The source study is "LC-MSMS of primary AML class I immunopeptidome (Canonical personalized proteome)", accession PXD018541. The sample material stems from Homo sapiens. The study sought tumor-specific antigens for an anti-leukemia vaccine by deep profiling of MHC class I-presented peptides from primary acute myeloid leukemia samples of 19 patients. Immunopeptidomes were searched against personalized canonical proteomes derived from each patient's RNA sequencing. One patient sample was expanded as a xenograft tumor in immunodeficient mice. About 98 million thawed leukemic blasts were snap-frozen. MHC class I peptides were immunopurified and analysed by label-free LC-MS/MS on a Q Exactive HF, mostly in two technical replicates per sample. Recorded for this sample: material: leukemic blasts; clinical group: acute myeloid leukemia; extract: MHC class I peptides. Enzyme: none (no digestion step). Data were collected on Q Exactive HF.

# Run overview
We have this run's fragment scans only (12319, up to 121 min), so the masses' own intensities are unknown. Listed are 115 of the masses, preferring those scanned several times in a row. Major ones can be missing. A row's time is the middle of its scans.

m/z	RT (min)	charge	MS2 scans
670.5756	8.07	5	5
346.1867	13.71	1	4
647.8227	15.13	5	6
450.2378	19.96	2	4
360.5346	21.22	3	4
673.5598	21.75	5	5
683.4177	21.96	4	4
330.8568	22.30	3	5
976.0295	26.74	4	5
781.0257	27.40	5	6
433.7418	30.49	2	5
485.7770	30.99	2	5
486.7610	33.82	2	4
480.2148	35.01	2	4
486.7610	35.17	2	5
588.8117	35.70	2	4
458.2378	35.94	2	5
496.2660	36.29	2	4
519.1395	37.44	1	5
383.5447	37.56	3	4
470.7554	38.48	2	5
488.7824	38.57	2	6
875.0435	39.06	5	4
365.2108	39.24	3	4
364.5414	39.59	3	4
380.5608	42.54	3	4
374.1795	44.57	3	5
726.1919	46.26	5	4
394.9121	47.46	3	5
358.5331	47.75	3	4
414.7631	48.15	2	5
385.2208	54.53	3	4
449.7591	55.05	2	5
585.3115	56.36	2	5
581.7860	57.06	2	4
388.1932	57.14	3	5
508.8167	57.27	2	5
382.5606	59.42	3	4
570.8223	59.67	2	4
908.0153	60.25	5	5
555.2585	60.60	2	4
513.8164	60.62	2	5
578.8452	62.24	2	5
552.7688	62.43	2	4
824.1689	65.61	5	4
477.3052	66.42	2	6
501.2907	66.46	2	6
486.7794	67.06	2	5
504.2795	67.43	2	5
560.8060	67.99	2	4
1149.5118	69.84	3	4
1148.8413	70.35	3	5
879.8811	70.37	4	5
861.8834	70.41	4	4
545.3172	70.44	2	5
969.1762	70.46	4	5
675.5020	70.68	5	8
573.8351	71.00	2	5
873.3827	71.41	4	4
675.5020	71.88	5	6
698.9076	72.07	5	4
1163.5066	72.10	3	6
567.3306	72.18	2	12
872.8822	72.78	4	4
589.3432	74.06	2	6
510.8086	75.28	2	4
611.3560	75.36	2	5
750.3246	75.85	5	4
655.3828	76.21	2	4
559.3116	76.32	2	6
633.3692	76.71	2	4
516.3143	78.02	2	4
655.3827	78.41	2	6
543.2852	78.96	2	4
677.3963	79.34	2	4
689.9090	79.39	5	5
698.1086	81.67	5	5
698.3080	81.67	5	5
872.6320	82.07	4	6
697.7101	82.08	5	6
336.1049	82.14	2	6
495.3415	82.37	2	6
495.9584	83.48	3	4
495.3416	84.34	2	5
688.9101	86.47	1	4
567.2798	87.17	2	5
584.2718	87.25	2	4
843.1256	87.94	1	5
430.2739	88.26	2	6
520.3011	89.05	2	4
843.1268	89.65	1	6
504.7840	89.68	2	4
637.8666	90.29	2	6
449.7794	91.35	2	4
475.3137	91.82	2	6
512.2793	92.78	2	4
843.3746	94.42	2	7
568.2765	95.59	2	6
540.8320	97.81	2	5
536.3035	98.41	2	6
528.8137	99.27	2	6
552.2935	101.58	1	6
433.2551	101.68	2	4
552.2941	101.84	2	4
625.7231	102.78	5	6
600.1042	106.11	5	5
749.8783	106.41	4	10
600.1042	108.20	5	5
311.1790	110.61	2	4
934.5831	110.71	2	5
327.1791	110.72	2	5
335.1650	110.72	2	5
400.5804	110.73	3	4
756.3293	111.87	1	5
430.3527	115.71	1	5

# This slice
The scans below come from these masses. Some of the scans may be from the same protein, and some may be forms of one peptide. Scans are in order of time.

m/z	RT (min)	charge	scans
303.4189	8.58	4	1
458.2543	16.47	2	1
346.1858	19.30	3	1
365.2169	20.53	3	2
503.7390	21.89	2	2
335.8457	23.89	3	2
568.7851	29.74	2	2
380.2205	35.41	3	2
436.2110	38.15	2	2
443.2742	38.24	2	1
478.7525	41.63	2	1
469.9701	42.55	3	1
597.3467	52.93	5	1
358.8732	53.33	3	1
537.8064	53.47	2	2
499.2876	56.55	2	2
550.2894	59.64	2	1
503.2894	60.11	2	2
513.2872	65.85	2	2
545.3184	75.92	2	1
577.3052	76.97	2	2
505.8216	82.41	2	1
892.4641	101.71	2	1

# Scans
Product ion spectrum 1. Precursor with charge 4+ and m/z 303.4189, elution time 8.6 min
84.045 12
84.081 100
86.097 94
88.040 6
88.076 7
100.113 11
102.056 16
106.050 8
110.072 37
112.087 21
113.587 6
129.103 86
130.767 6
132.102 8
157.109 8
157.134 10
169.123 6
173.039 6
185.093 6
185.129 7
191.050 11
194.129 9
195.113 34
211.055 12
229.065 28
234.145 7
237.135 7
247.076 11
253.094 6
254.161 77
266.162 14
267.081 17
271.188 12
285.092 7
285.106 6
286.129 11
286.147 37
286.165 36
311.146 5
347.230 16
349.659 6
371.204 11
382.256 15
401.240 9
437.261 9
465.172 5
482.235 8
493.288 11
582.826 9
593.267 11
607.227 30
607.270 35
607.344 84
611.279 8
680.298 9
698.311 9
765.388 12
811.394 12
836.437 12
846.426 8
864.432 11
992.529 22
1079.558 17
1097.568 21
Proposed sequence: RPKETDHKSL, 0.99
Labelled peaks: immonium E-18 at 84.045, immonium K-17 at 84.081, immonium L/I at 86.097, immonium D at 88.040, immonium E at 102.056, immonium H at 110.072, immonium R-17 at 112.087, y1 at 132.102, b2-17 at 237.135, b2 at 254.161, y3 at 347.230, b3 at 382.256, int TDHK at 482.235, b4-18 at 493.288, y7-18 at 811.394, a7 at 836.437, b7-18 at 846.426, b7 at 864.432, b8 at 992.529, b9 at 1079.558

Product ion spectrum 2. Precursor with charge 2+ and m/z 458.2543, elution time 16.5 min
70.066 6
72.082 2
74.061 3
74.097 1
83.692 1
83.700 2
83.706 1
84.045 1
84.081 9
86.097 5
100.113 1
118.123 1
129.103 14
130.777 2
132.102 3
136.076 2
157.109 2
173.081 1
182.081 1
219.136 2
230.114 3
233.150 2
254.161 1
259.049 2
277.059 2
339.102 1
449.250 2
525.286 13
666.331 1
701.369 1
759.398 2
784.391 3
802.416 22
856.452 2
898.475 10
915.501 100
Proposed sequence: RPRDASTL, 0.99
Labelled peaks: immonium P at 70.066, immonium T at 74.061, immonium L/I at 86.097, y1 at 132.102, y2 at 233.150, b2 at 254.161, precursor-18(2+) at 449.250, b4 at 525.286, b6-17 at 666.331, y7 at 759.398, b7 at 784.391, precursor at 915.501

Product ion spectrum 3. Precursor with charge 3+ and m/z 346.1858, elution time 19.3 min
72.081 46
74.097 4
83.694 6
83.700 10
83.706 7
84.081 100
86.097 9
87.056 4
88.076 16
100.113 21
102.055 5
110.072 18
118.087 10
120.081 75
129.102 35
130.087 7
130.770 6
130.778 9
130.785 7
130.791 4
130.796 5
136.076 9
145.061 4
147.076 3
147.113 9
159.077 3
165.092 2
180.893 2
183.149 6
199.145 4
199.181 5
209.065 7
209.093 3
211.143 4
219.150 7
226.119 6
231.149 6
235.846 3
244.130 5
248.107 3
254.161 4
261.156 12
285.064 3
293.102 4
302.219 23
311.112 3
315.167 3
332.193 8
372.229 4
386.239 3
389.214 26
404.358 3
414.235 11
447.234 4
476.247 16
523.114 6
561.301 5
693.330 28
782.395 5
Proposed sequence: KVGEFSGANK, 0.99
Labelled peaks: immonium V at 72.081, immonium K-17 at 84.081, immonium N at 87.056, immonium E at 102.055, immonium F at 120.081, y1-18 at 129.102, y1-17 at 130.087, y1 at 147.113, b2-17 at 211.143, y2-17 at 244.130, y2 at 261.156, y3-17 at 315.167, y3 at 332.193, a4 at 386.239, y4 at 389.214, b4 at 414.235, y5 at 476.247, b5 at 561.301

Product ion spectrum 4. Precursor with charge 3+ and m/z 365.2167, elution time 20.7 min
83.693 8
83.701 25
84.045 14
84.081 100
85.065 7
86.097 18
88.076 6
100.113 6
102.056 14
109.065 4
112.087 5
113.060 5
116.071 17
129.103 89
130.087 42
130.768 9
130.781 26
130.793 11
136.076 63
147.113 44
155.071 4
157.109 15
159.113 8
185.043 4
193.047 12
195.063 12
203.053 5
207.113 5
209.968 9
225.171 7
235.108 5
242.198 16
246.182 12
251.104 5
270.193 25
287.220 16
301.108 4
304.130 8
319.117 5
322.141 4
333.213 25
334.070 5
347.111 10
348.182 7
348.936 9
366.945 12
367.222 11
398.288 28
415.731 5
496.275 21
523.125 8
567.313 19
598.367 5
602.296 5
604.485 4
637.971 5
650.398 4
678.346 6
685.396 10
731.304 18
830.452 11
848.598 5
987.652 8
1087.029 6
Proposed sequence: RLKEAYSVK, 0.99
Labelled peaks: immonium E-18 at 84.045, immonium K-17 at 84.081, immonium L/I at 86.097, immonium E at 102.056, immonium R-17 at 112.087, y1-18 at 129.103, y1-17 at 130.087, immonium Y at 136.076, y1 at 147.113, a2 at 242.198, y2 at 246.182, b2 at 270.193, int AYS-18 at 304.130, int AYS at 322.141, y3 at 333.213, b3 at 398.288, b7-18(2+) at 415.731, y4 at 496.275, y5 at 567.313, b5 at 598.367, y6-18 at 678.346, b7-18 at 830.452

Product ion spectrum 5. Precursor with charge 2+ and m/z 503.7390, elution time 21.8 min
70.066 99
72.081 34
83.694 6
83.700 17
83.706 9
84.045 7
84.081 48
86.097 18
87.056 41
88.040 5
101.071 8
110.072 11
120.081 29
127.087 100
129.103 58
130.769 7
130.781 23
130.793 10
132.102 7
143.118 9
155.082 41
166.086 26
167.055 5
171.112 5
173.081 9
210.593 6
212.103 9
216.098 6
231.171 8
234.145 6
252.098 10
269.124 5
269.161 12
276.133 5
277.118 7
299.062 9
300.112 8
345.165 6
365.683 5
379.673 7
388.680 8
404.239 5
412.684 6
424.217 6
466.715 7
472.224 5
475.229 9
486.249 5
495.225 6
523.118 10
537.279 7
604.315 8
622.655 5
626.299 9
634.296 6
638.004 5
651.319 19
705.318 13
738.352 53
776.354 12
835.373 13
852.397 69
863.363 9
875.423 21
Proposed sequence: GPNSNRSQF, 0.99
Labelled peaks: immonium P at 70.066, immonium Q-17 at 84.045, immonium N at 87.056, immonium Q at 101.071, immonium F at 120.081, a2 at 127.087, b2 at 155.082, y1 at 166.086, int PN at 212.103, int SQ at 216.098, b3-17 at 252.098, b3 at 269.124, y2-18 at 276.133, y2-17 at 277.118, b8-17(2+) at 412.684, y8-17(2+) at 466.715, int NSNR at 472.224, y8(2+) at 475.229, precursor-17(2+) at 495.225, y4 at 537.279, b6 at 626.299, y5-17 at 634.296, y5 at 651.319, y6 at 738.352, y7-17 at 835.373, y7 at 852.397

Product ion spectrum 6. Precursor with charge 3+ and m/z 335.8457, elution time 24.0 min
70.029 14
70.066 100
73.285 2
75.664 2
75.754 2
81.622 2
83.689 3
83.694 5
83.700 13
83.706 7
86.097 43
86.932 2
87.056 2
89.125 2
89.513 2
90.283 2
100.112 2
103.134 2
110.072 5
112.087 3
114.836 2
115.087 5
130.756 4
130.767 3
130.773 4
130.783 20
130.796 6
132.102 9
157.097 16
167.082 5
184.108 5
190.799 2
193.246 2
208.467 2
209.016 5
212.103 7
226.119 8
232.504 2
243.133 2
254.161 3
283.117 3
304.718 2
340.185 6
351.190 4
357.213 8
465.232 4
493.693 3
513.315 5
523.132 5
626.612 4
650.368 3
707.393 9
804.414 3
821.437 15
Proposed sequence: SPNGHRPQL, 0.99
Labelled peaks: immonium P at 70.066, immonium L/I at 86.097, immonium N at 87.056, immonium H at 110.072, immonium R-17 at 112.087, y1 at 132.102, a2 at 157.097, b2-18 at 167.082, int PN-28 at 184.108, int PN at 212.103, int PQ at 226.119, y2-17 at 243.133, int RP at 254.161, y3-17 at 340.185, int GHR at 351.190, y3 at 357.213, int NGHR at 465.232, y4 at 513.315, y5 at 650.368, y6 at 707.393, y7-17 at 804.414, y7 at 821.437

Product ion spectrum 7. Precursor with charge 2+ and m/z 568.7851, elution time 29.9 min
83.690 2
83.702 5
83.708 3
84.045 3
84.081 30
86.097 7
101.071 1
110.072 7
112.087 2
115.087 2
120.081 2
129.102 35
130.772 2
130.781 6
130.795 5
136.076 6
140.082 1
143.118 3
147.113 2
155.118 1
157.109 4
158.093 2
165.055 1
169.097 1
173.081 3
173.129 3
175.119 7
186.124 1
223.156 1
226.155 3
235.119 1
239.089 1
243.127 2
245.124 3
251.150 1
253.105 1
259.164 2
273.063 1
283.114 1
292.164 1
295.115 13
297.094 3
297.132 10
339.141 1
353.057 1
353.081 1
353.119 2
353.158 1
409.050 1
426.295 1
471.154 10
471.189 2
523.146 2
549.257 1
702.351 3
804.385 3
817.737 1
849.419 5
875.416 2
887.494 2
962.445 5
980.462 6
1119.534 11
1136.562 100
Proposed sequence: RMFGGPGTASR, 0.90
Labelled peaks: immonium R-17 at 112.087, immonium F at 120.081, y1-18 at 157.109, y1-17 at 158.093, y1 at 175.119, y2-17 at 245.124, b5 at 549.257, y8 at 702.351, b8 at 804.385, y9 at 849.419, b9 at 875.416, b10 at 962.445, y10 at 980.462, precursor at 1136.562

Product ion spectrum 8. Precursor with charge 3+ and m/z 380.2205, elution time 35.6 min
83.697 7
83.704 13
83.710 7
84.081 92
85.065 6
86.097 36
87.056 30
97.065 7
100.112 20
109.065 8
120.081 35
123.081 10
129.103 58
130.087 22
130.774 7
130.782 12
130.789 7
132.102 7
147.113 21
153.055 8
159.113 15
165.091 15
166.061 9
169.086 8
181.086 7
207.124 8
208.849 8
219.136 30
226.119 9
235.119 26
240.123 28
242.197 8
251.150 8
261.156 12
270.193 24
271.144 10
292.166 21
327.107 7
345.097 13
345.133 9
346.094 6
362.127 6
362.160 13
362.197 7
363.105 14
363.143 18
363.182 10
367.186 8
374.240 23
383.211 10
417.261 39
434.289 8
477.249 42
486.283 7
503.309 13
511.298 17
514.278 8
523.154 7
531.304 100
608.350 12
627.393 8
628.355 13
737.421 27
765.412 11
Proposed sequence: RIFNPHLNK, 0.99
Labelled peaks: immonium K-17 at 84.081, immonium L/I at 86.097, immonium N at 87.056, immonium F at 120.081, y1-18 at 129.103, y1-17 at 130.087, y1 at 147.113, a2 at 242.197, y2 at 261.156, b2 at 270.193, y3 at 374.240, b6(2+) at 383.211, b3 at 417.261, a4 at 503.309, y4 at 511.298, b4-17 at 514.278, b4 at 531.304, y5 at 608.350, b5 at 628.355, a6 at 737.421, b6 at 765.412

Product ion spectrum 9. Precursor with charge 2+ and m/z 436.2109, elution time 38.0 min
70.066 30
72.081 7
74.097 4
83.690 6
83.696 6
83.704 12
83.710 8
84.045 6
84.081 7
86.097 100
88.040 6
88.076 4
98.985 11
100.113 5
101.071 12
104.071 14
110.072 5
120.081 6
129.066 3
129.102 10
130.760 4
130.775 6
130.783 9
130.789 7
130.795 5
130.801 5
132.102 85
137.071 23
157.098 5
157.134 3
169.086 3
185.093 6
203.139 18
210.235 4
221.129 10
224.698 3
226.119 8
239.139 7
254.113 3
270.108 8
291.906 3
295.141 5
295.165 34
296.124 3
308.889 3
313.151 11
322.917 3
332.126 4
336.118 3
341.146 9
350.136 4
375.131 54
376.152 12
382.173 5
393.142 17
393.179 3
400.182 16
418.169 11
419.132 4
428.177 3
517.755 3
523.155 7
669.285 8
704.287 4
Proposed sequence: SPQSPGDAL, 0.99
Labelled peaks: immonium P at 70.066, immonium Q-17 at 84.045, immonium L/I at 86.097, immonium D at 88.040, immonium Q at 101.071, y1 at 132.102, a2 at 157.098, b2 at 185.093, y2 at 203.139, int PQ at 226.119, int PGD at 270.108, b3-18 at 295.141, b3-17 at 296.124, b3 at 313.151, int PGDA at 341.146, b4-18 at 382.173, b4 at 400.182, b7 at 669.285

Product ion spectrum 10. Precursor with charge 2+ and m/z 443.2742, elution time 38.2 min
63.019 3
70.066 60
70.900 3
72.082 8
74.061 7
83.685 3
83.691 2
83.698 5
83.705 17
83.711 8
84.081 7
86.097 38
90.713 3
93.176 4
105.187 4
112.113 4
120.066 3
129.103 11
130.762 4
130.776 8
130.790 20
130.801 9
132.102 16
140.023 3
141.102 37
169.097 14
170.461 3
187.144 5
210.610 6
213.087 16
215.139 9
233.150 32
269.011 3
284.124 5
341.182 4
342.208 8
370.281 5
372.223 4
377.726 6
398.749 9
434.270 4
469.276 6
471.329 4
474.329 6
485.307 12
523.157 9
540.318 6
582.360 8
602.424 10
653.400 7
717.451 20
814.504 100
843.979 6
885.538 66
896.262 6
Proposed sequence: APDKKITL, 0.99
Labelled peaks: immonium P at 70.066, immonium T at 74.061, immonium K-17 at 84.081, immonium L/I at 86.097, y1 at 132.102, a2 at 141.102, b2 at 169.097, int PD at 213.087, y2-18 at 215.139, y2 at 233.150, b3 at 284.124, int PDK at 341.182, int KKI at 370.281, int DKK at 372.223, b7(2+) at 377.726, y7-18(2+) at 398.749, precursor-18(2+) at 434.270, int PDKK at 469.276, int KKIT at 471.329, y4 at 474.329, int DKKI at 485.307, b5 at 540.318, int PDKKI at 582.360, y5 at 602.424, b6 at 653.400, y6 at 717.451, y7 at 814.504, precursor at 885.538

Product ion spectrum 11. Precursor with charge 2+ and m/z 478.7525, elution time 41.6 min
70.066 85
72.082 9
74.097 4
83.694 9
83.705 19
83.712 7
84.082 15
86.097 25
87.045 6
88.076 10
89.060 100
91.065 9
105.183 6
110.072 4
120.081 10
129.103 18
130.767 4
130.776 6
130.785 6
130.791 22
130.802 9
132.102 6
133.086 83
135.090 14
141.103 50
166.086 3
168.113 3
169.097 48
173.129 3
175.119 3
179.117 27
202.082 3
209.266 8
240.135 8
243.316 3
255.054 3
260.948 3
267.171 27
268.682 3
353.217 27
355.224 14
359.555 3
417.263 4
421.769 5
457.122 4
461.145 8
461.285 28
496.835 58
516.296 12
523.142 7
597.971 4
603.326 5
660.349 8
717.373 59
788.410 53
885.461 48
Proposed sequence: APAGGSPRML, 0.99
Labelled peaks: immonium P at 70.066, immonium L/I at 86.097, y1 at 132.102, a2 at 141.103, b2 at 169.097, int GGS at 202.082, b3 at 240.135, y4 at 516.296, y5 at 603.326, y6 at 660.349, y7 at 717.373, y8 at 788.410, y9 at 885.461

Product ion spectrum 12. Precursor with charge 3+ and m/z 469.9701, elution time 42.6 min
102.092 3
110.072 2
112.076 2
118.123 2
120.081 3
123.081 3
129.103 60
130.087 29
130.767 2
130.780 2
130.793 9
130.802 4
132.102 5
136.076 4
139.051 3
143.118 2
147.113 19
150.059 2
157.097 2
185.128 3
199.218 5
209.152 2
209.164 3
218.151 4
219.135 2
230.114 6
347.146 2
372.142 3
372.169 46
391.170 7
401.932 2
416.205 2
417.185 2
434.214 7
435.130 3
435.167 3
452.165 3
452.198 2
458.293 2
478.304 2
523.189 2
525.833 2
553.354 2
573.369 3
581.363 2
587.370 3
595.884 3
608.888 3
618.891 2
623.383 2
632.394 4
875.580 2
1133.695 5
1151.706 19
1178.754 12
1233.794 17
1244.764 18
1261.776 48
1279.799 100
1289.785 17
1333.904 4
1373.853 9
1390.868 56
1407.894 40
Proposed sequence: KTFRIKRFLAK, 0.99
Labelled peaks: immonium F at 120.081, y1-18 at 129.103, y1-17 at 130.087, y1 at 147.113, y2 at 218.151, y4 at 478.304, y9-17(2+) at 581.363, b9-17(2+) at 587.370, b9(2+) at 595.884, y7 at 875.580, y9 at 1178.754, b10-17 at 1244.764, y10 at 1279.799, precursor at 1407.894

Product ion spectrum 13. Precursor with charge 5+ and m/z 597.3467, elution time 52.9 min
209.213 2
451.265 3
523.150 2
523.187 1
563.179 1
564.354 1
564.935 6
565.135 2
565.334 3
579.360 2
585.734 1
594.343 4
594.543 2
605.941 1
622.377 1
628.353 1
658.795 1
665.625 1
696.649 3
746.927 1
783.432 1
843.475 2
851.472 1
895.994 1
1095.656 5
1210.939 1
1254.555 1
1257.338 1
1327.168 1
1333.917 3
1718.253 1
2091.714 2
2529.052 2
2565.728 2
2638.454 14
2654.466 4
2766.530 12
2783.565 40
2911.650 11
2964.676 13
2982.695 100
Proposed sequence: AKKQKQNRPIPQWIRMKTGNKIRY, 0.90
Labelled peaks: y3 at 451.265, y4 at 579.360, y12(2+) at 783.432, y7 at 851.472, y14(2+) at 895.994, y21-17 at 2638.454, y22-17 at 2766.530, y22 at 2783.565, y23 at 2911.650, precursor at 2982.695

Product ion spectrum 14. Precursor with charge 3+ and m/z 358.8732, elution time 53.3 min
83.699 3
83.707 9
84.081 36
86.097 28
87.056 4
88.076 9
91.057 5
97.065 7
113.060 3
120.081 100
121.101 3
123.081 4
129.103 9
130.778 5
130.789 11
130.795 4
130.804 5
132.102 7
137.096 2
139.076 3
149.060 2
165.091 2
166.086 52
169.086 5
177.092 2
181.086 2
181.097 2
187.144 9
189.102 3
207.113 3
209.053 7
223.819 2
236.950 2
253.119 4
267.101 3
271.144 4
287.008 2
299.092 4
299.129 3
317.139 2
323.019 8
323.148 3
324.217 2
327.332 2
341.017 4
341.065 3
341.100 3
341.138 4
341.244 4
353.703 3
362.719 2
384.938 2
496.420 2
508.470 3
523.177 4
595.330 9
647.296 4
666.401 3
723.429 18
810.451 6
Proposed sequence: KPRNLNVSF, 0.85
Labelled peaks: immonium K-17 at 84.081, immonium L/I at 86.097, immonium N at 87.056, immonium F at 120.081, y1 at 166.086, y2 at 253.119, b6-17(2+) at 353.703, int PRNLN at 595.330, b6 at 723.429

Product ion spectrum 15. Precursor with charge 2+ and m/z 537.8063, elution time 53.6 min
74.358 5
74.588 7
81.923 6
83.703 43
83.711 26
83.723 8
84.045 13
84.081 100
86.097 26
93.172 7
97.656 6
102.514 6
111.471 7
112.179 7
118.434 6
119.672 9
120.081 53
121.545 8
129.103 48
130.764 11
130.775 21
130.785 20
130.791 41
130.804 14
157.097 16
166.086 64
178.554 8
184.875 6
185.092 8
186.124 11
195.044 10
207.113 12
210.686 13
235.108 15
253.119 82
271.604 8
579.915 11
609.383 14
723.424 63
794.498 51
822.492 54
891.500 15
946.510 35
The same neutral mass as scan 14, in a different charge state and at about the same time. Recurring here: that scan's b6, y1 and y2.
Proposed sequence: KPRNLNVSF, 0.99
Labelled peaks: immonium K-17 at 84.081, immonium L/I at 86.097, immonium F at 120.081, y1 at 166.086, y2-18 at 235.108, y2 at 253.119, b5 at 609.383, b6 at 723.424, a7 at 794.498, b7 at 822.492, y8 at 946.510

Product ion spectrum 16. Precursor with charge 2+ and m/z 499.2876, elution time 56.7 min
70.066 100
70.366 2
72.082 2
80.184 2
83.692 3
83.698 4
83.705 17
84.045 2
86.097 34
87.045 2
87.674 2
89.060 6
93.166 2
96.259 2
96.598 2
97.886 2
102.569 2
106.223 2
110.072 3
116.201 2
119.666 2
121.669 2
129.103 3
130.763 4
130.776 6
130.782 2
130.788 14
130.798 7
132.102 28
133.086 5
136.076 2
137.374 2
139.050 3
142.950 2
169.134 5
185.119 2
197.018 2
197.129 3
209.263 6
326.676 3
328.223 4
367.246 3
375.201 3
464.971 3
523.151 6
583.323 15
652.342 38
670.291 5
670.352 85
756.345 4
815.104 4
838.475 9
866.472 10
Proposed sequence: RPITDSPVL, 0.95
Labelled peaks: immonium P at 70.066, immonium V at 72.082, immonium L/I at 86.097, y1 at 132.102, int PV-28 at 169.134, int PV at 197.129, b6-18(2+) at 326.676, y3 at 328.223, b3 at 367.246, b7-18(2+) at 375.201, b5 at 583.323, b6-18 at 652.342, b6 at 670.352, a8 at 838.475, b8 at 866.472

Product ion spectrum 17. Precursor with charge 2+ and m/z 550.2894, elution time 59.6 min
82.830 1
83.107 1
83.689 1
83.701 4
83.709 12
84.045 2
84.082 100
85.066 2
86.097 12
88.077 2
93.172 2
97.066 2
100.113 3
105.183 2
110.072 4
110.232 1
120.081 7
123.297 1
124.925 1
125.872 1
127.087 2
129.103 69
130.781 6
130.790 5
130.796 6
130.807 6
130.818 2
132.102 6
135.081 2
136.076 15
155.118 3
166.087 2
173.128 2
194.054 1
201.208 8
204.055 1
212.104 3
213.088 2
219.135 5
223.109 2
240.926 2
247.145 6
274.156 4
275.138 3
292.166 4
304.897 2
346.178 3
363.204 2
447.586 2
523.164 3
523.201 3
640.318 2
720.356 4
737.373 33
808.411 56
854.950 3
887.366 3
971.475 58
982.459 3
Proposed sequence: KYAPRFNGF, 0.99
Labelled peaks: immonium K-17 at 84.082, immonium F at 120.081, immonium Y at 136.076, y1 at 166.087, y2 at 223.109, b2-18 at 274.156, b2-17 at 275.138, b2 at 292.166, b3-17 at 346.178, b3 at 363.204, y5 at 640.318, y6 at 737.373, y7 at 808.411, y8 at 971.475

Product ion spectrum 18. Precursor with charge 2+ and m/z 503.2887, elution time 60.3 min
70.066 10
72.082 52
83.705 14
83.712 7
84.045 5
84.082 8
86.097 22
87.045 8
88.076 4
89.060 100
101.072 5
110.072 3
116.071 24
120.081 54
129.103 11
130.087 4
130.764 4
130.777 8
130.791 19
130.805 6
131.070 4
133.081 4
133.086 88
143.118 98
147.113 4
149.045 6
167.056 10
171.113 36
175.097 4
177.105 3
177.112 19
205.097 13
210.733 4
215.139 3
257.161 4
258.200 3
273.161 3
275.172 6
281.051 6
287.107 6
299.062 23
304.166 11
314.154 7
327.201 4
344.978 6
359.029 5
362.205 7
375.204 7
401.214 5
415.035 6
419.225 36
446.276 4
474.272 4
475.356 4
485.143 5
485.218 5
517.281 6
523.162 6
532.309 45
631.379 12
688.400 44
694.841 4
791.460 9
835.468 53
Proposed sequence: AVFGVIGSQK, 0.99
Labelled peaks: immonium V at 72.082, immonium Q-17 at 84.045, immonium K-17 at 84.082, immonium L/I at 86.097, immonium Q at 101.072, immonium F at 120.081, y1-18 at 129.103, y1-17 at 130.087, a2 at 143.118, y1 at 147.113, b2 at 171.113, int FG at 205.097, y2-18 at 257.161, y2 at 275.172, int VFG at 304.166, int GVIG at 327.201, y3 at 362.205, b4 at 375.204, y4-18 at 401.214, y4 at 419.225, a5 at 446.276, b5 at 474.272, y5 at 532.309, y6 at 631.379, y7 at 688.400, y8 at 835.468

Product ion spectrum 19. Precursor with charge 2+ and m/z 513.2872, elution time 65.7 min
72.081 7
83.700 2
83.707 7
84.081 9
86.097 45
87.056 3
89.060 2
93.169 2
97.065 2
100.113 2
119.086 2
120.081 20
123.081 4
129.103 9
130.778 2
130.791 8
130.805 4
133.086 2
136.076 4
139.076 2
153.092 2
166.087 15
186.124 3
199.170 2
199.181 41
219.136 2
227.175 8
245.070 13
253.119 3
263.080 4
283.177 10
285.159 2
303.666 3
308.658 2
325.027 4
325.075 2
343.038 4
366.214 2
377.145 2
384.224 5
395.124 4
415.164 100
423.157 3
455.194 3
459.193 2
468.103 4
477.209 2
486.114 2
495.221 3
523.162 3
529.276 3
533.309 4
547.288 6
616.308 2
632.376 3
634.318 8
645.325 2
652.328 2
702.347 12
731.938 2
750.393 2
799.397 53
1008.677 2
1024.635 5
Proposed sequence: LLPGKTYSF, 0.99
Labelled peaks: immonium K-17 at 84.081, immonium L/I at 86.097, immonium F at 120.081, immonium Y at 136.076, y1 at 166.087, int GK at 186.124, a2 at 199.181, b2 at 227.175, y2 at 253.119, int PGK at 283.177, int PGKT at 384.224, int PGKTY at 547.288, int PGKTYS at 634.318, y5 at 645.325, y6 at 702.347, y7 at 799.397

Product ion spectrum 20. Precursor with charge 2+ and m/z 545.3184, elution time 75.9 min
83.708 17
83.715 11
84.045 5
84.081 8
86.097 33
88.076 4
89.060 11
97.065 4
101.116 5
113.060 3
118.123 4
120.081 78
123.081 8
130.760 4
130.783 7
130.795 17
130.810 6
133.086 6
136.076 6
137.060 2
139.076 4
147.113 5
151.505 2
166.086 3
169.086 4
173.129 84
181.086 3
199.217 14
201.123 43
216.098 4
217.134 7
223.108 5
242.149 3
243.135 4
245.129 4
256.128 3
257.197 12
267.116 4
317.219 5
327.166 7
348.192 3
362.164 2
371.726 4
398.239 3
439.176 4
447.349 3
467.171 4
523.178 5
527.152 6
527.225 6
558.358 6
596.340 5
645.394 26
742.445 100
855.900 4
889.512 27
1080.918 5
Proposed sequence: SIFPSAAVGLK, 0.99
Labelled peaks: immonium K-17 at 84.081, immonium L/I at 86.097, immonium F at 120.081, y1 at 147.113, a2 at 173.129, b2 at 201.123, int FP-28 at 217.134, int AAV at 242.149, int FP at 245.129, int PSA at 256.128, y3 at 317.219, int PSAA at 327.166, b3 at 348.192, y8(2+) at 371.726, y6 at 558.358, y7 at 645.394, y8 at 742.445, y9 at 889.512

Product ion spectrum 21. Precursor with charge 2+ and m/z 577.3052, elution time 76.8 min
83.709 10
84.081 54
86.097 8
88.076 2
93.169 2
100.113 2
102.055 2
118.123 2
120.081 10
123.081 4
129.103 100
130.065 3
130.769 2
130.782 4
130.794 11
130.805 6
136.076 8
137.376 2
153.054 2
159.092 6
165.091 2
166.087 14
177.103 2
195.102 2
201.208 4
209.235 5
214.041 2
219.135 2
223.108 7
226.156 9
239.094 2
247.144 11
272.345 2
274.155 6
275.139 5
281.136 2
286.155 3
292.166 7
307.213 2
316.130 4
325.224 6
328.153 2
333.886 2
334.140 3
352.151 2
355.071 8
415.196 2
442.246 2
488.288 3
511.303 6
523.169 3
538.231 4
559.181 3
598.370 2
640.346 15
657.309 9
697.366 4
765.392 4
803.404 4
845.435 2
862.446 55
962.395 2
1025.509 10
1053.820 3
Proposed sequence: KYPKVWEGF, 0.99
Labelled peaks: immonium K-17 at 84.081, immonium E at 102.055, immonium F at 120.081, immonium Y at 136.076, immonium W at 159.092, y1 at 166.087, y2 at 223.108, b2-18 at 274.155, b2-17 at 275.139, b2 at 292.166, int PKV at 325.224, y3-18 at 334.140, y3 at 352.151, int VWE at 415.196, int YPKV at 488.288, int PKVW at 511.303, y4 at 538.231, b5-18 at 598.370, int PKVWE at 640.346, int PKVWEG at 697.366, y6 at 765.392, y7 at 862.446, y8 at 1025.509

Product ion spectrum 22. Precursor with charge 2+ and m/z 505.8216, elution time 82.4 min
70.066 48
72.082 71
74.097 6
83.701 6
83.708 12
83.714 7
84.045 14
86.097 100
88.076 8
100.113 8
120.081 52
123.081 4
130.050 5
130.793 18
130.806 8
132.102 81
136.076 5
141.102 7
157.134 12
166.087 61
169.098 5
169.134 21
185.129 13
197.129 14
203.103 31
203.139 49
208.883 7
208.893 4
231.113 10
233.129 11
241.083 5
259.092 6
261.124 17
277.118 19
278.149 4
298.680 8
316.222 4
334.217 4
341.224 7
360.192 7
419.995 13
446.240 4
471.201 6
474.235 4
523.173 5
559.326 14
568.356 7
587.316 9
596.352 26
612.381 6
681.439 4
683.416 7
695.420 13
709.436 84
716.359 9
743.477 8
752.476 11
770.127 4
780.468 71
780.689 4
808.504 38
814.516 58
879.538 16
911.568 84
Proposed sequence: VPAARSILAL, 0.99
Labelled peaks: immonium P at 70.066, immonium V at 72.082, immonium L/I at 86.097, y1 at 132.102, int PA-28 at 141.102, int PA at 169.098, a2 at 169.134, y2-18 at 185.129, b2 at 197.129, y2 at 203.139, y3 at 316.222, int PAARSI at 596.352, b7 at 695.420, y7 at 743.477, b8 at 808.504, y8 at 814.516, b9 at 879.538, y9 at 911.568

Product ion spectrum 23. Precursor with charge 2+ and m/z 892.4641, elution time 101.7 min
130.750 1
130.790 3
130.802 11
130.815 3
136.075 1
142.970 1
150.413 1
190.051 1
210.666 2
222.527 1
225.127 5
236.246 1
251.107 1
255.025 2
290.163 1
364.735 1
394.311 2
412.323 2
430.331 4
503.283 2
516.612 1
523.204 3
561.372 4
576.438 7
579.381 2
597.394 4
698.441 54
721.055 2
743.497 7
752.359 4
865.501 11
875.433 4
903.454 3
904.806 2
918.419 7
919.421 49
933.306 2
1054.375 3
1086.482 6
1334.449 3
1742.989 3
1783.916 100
Proposed sequence: unidentified

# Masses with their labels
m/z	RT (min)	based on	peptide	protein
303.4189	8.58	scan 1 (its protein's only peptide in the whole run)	RPKETDHKSL	PHF20 (rests on one peptide)
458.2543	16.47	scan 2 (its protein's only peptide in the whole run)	RPRDASTL	BIRC6 (rests on one peptide)
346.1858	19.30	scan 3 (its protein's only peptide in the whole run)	KVGEFSGANK	TXN (rests on one peptide)
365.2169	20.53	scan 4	RLKEAYSVK	PRPF8
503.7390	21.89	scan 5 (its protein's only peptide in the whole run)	GPNSNRSQF	PPIL2 (rests on one peptide)
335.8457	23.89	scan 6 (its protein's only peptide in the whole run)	SPNGHRPQL	WASHC2A (or a close relative) (rests on one peptide)
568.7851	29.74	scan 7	RMFGGPGTASR	VIM
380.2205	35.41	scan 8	RIFNPHLNK	VGLL4
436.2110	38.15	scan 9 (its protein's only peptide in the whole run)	SPQSPGDAL	ZFR (rests on one peptide)
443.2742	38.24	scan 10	APDKKITL	FOXC1
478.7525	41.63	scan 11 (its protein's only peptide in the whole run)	APAGGSPRML	RNF44 (rests on one peptide)
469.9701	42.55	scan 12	KTFRIKRFLAK	RPL39
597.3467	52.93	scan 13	AKKQKQNRPIPQWIRMKTGNKIRY	RPL39 (or a close relative)
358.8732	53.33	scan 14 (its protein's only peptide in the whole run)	KPRNLNVSF	PLXND1 (rests on one peptide)
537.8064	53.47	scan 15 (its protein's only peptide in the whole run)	KPRNLNVSF	PLXND1 (rests on one peptide)
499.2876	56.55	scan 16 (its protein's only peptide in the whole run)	RPITDSPVL	MAT2B (rests on one peptide)
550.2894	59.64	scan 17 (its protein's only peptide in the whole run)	KYAPRFNGF	USP32 (rests on one peptide)
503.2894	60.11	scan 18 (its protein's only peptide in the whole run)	AVFGVIGSQK	WDR3 (rests on one peptide)
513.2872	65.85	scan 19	LLPGKTYSF	FNDC3A
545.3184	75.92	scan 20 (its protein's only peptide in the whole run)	SIFPSAAVGLK	N4BP2 (rests on one peptide)
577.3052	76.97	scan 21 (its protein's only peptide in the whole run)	KYPKVWEGF	SYMPK (rests on one peptide)
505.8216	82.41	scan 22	VPAARSILAL	PRPF6
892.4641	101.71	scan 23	unknown	-

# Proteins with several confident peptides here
- Scans 12 and 13: 2 peptides of Large ribosomal subunit protein eL39 (RPL39, P62891). These scans cover residues 5-37 of its 51 residues. 1 of the peptides could also come from a close relative.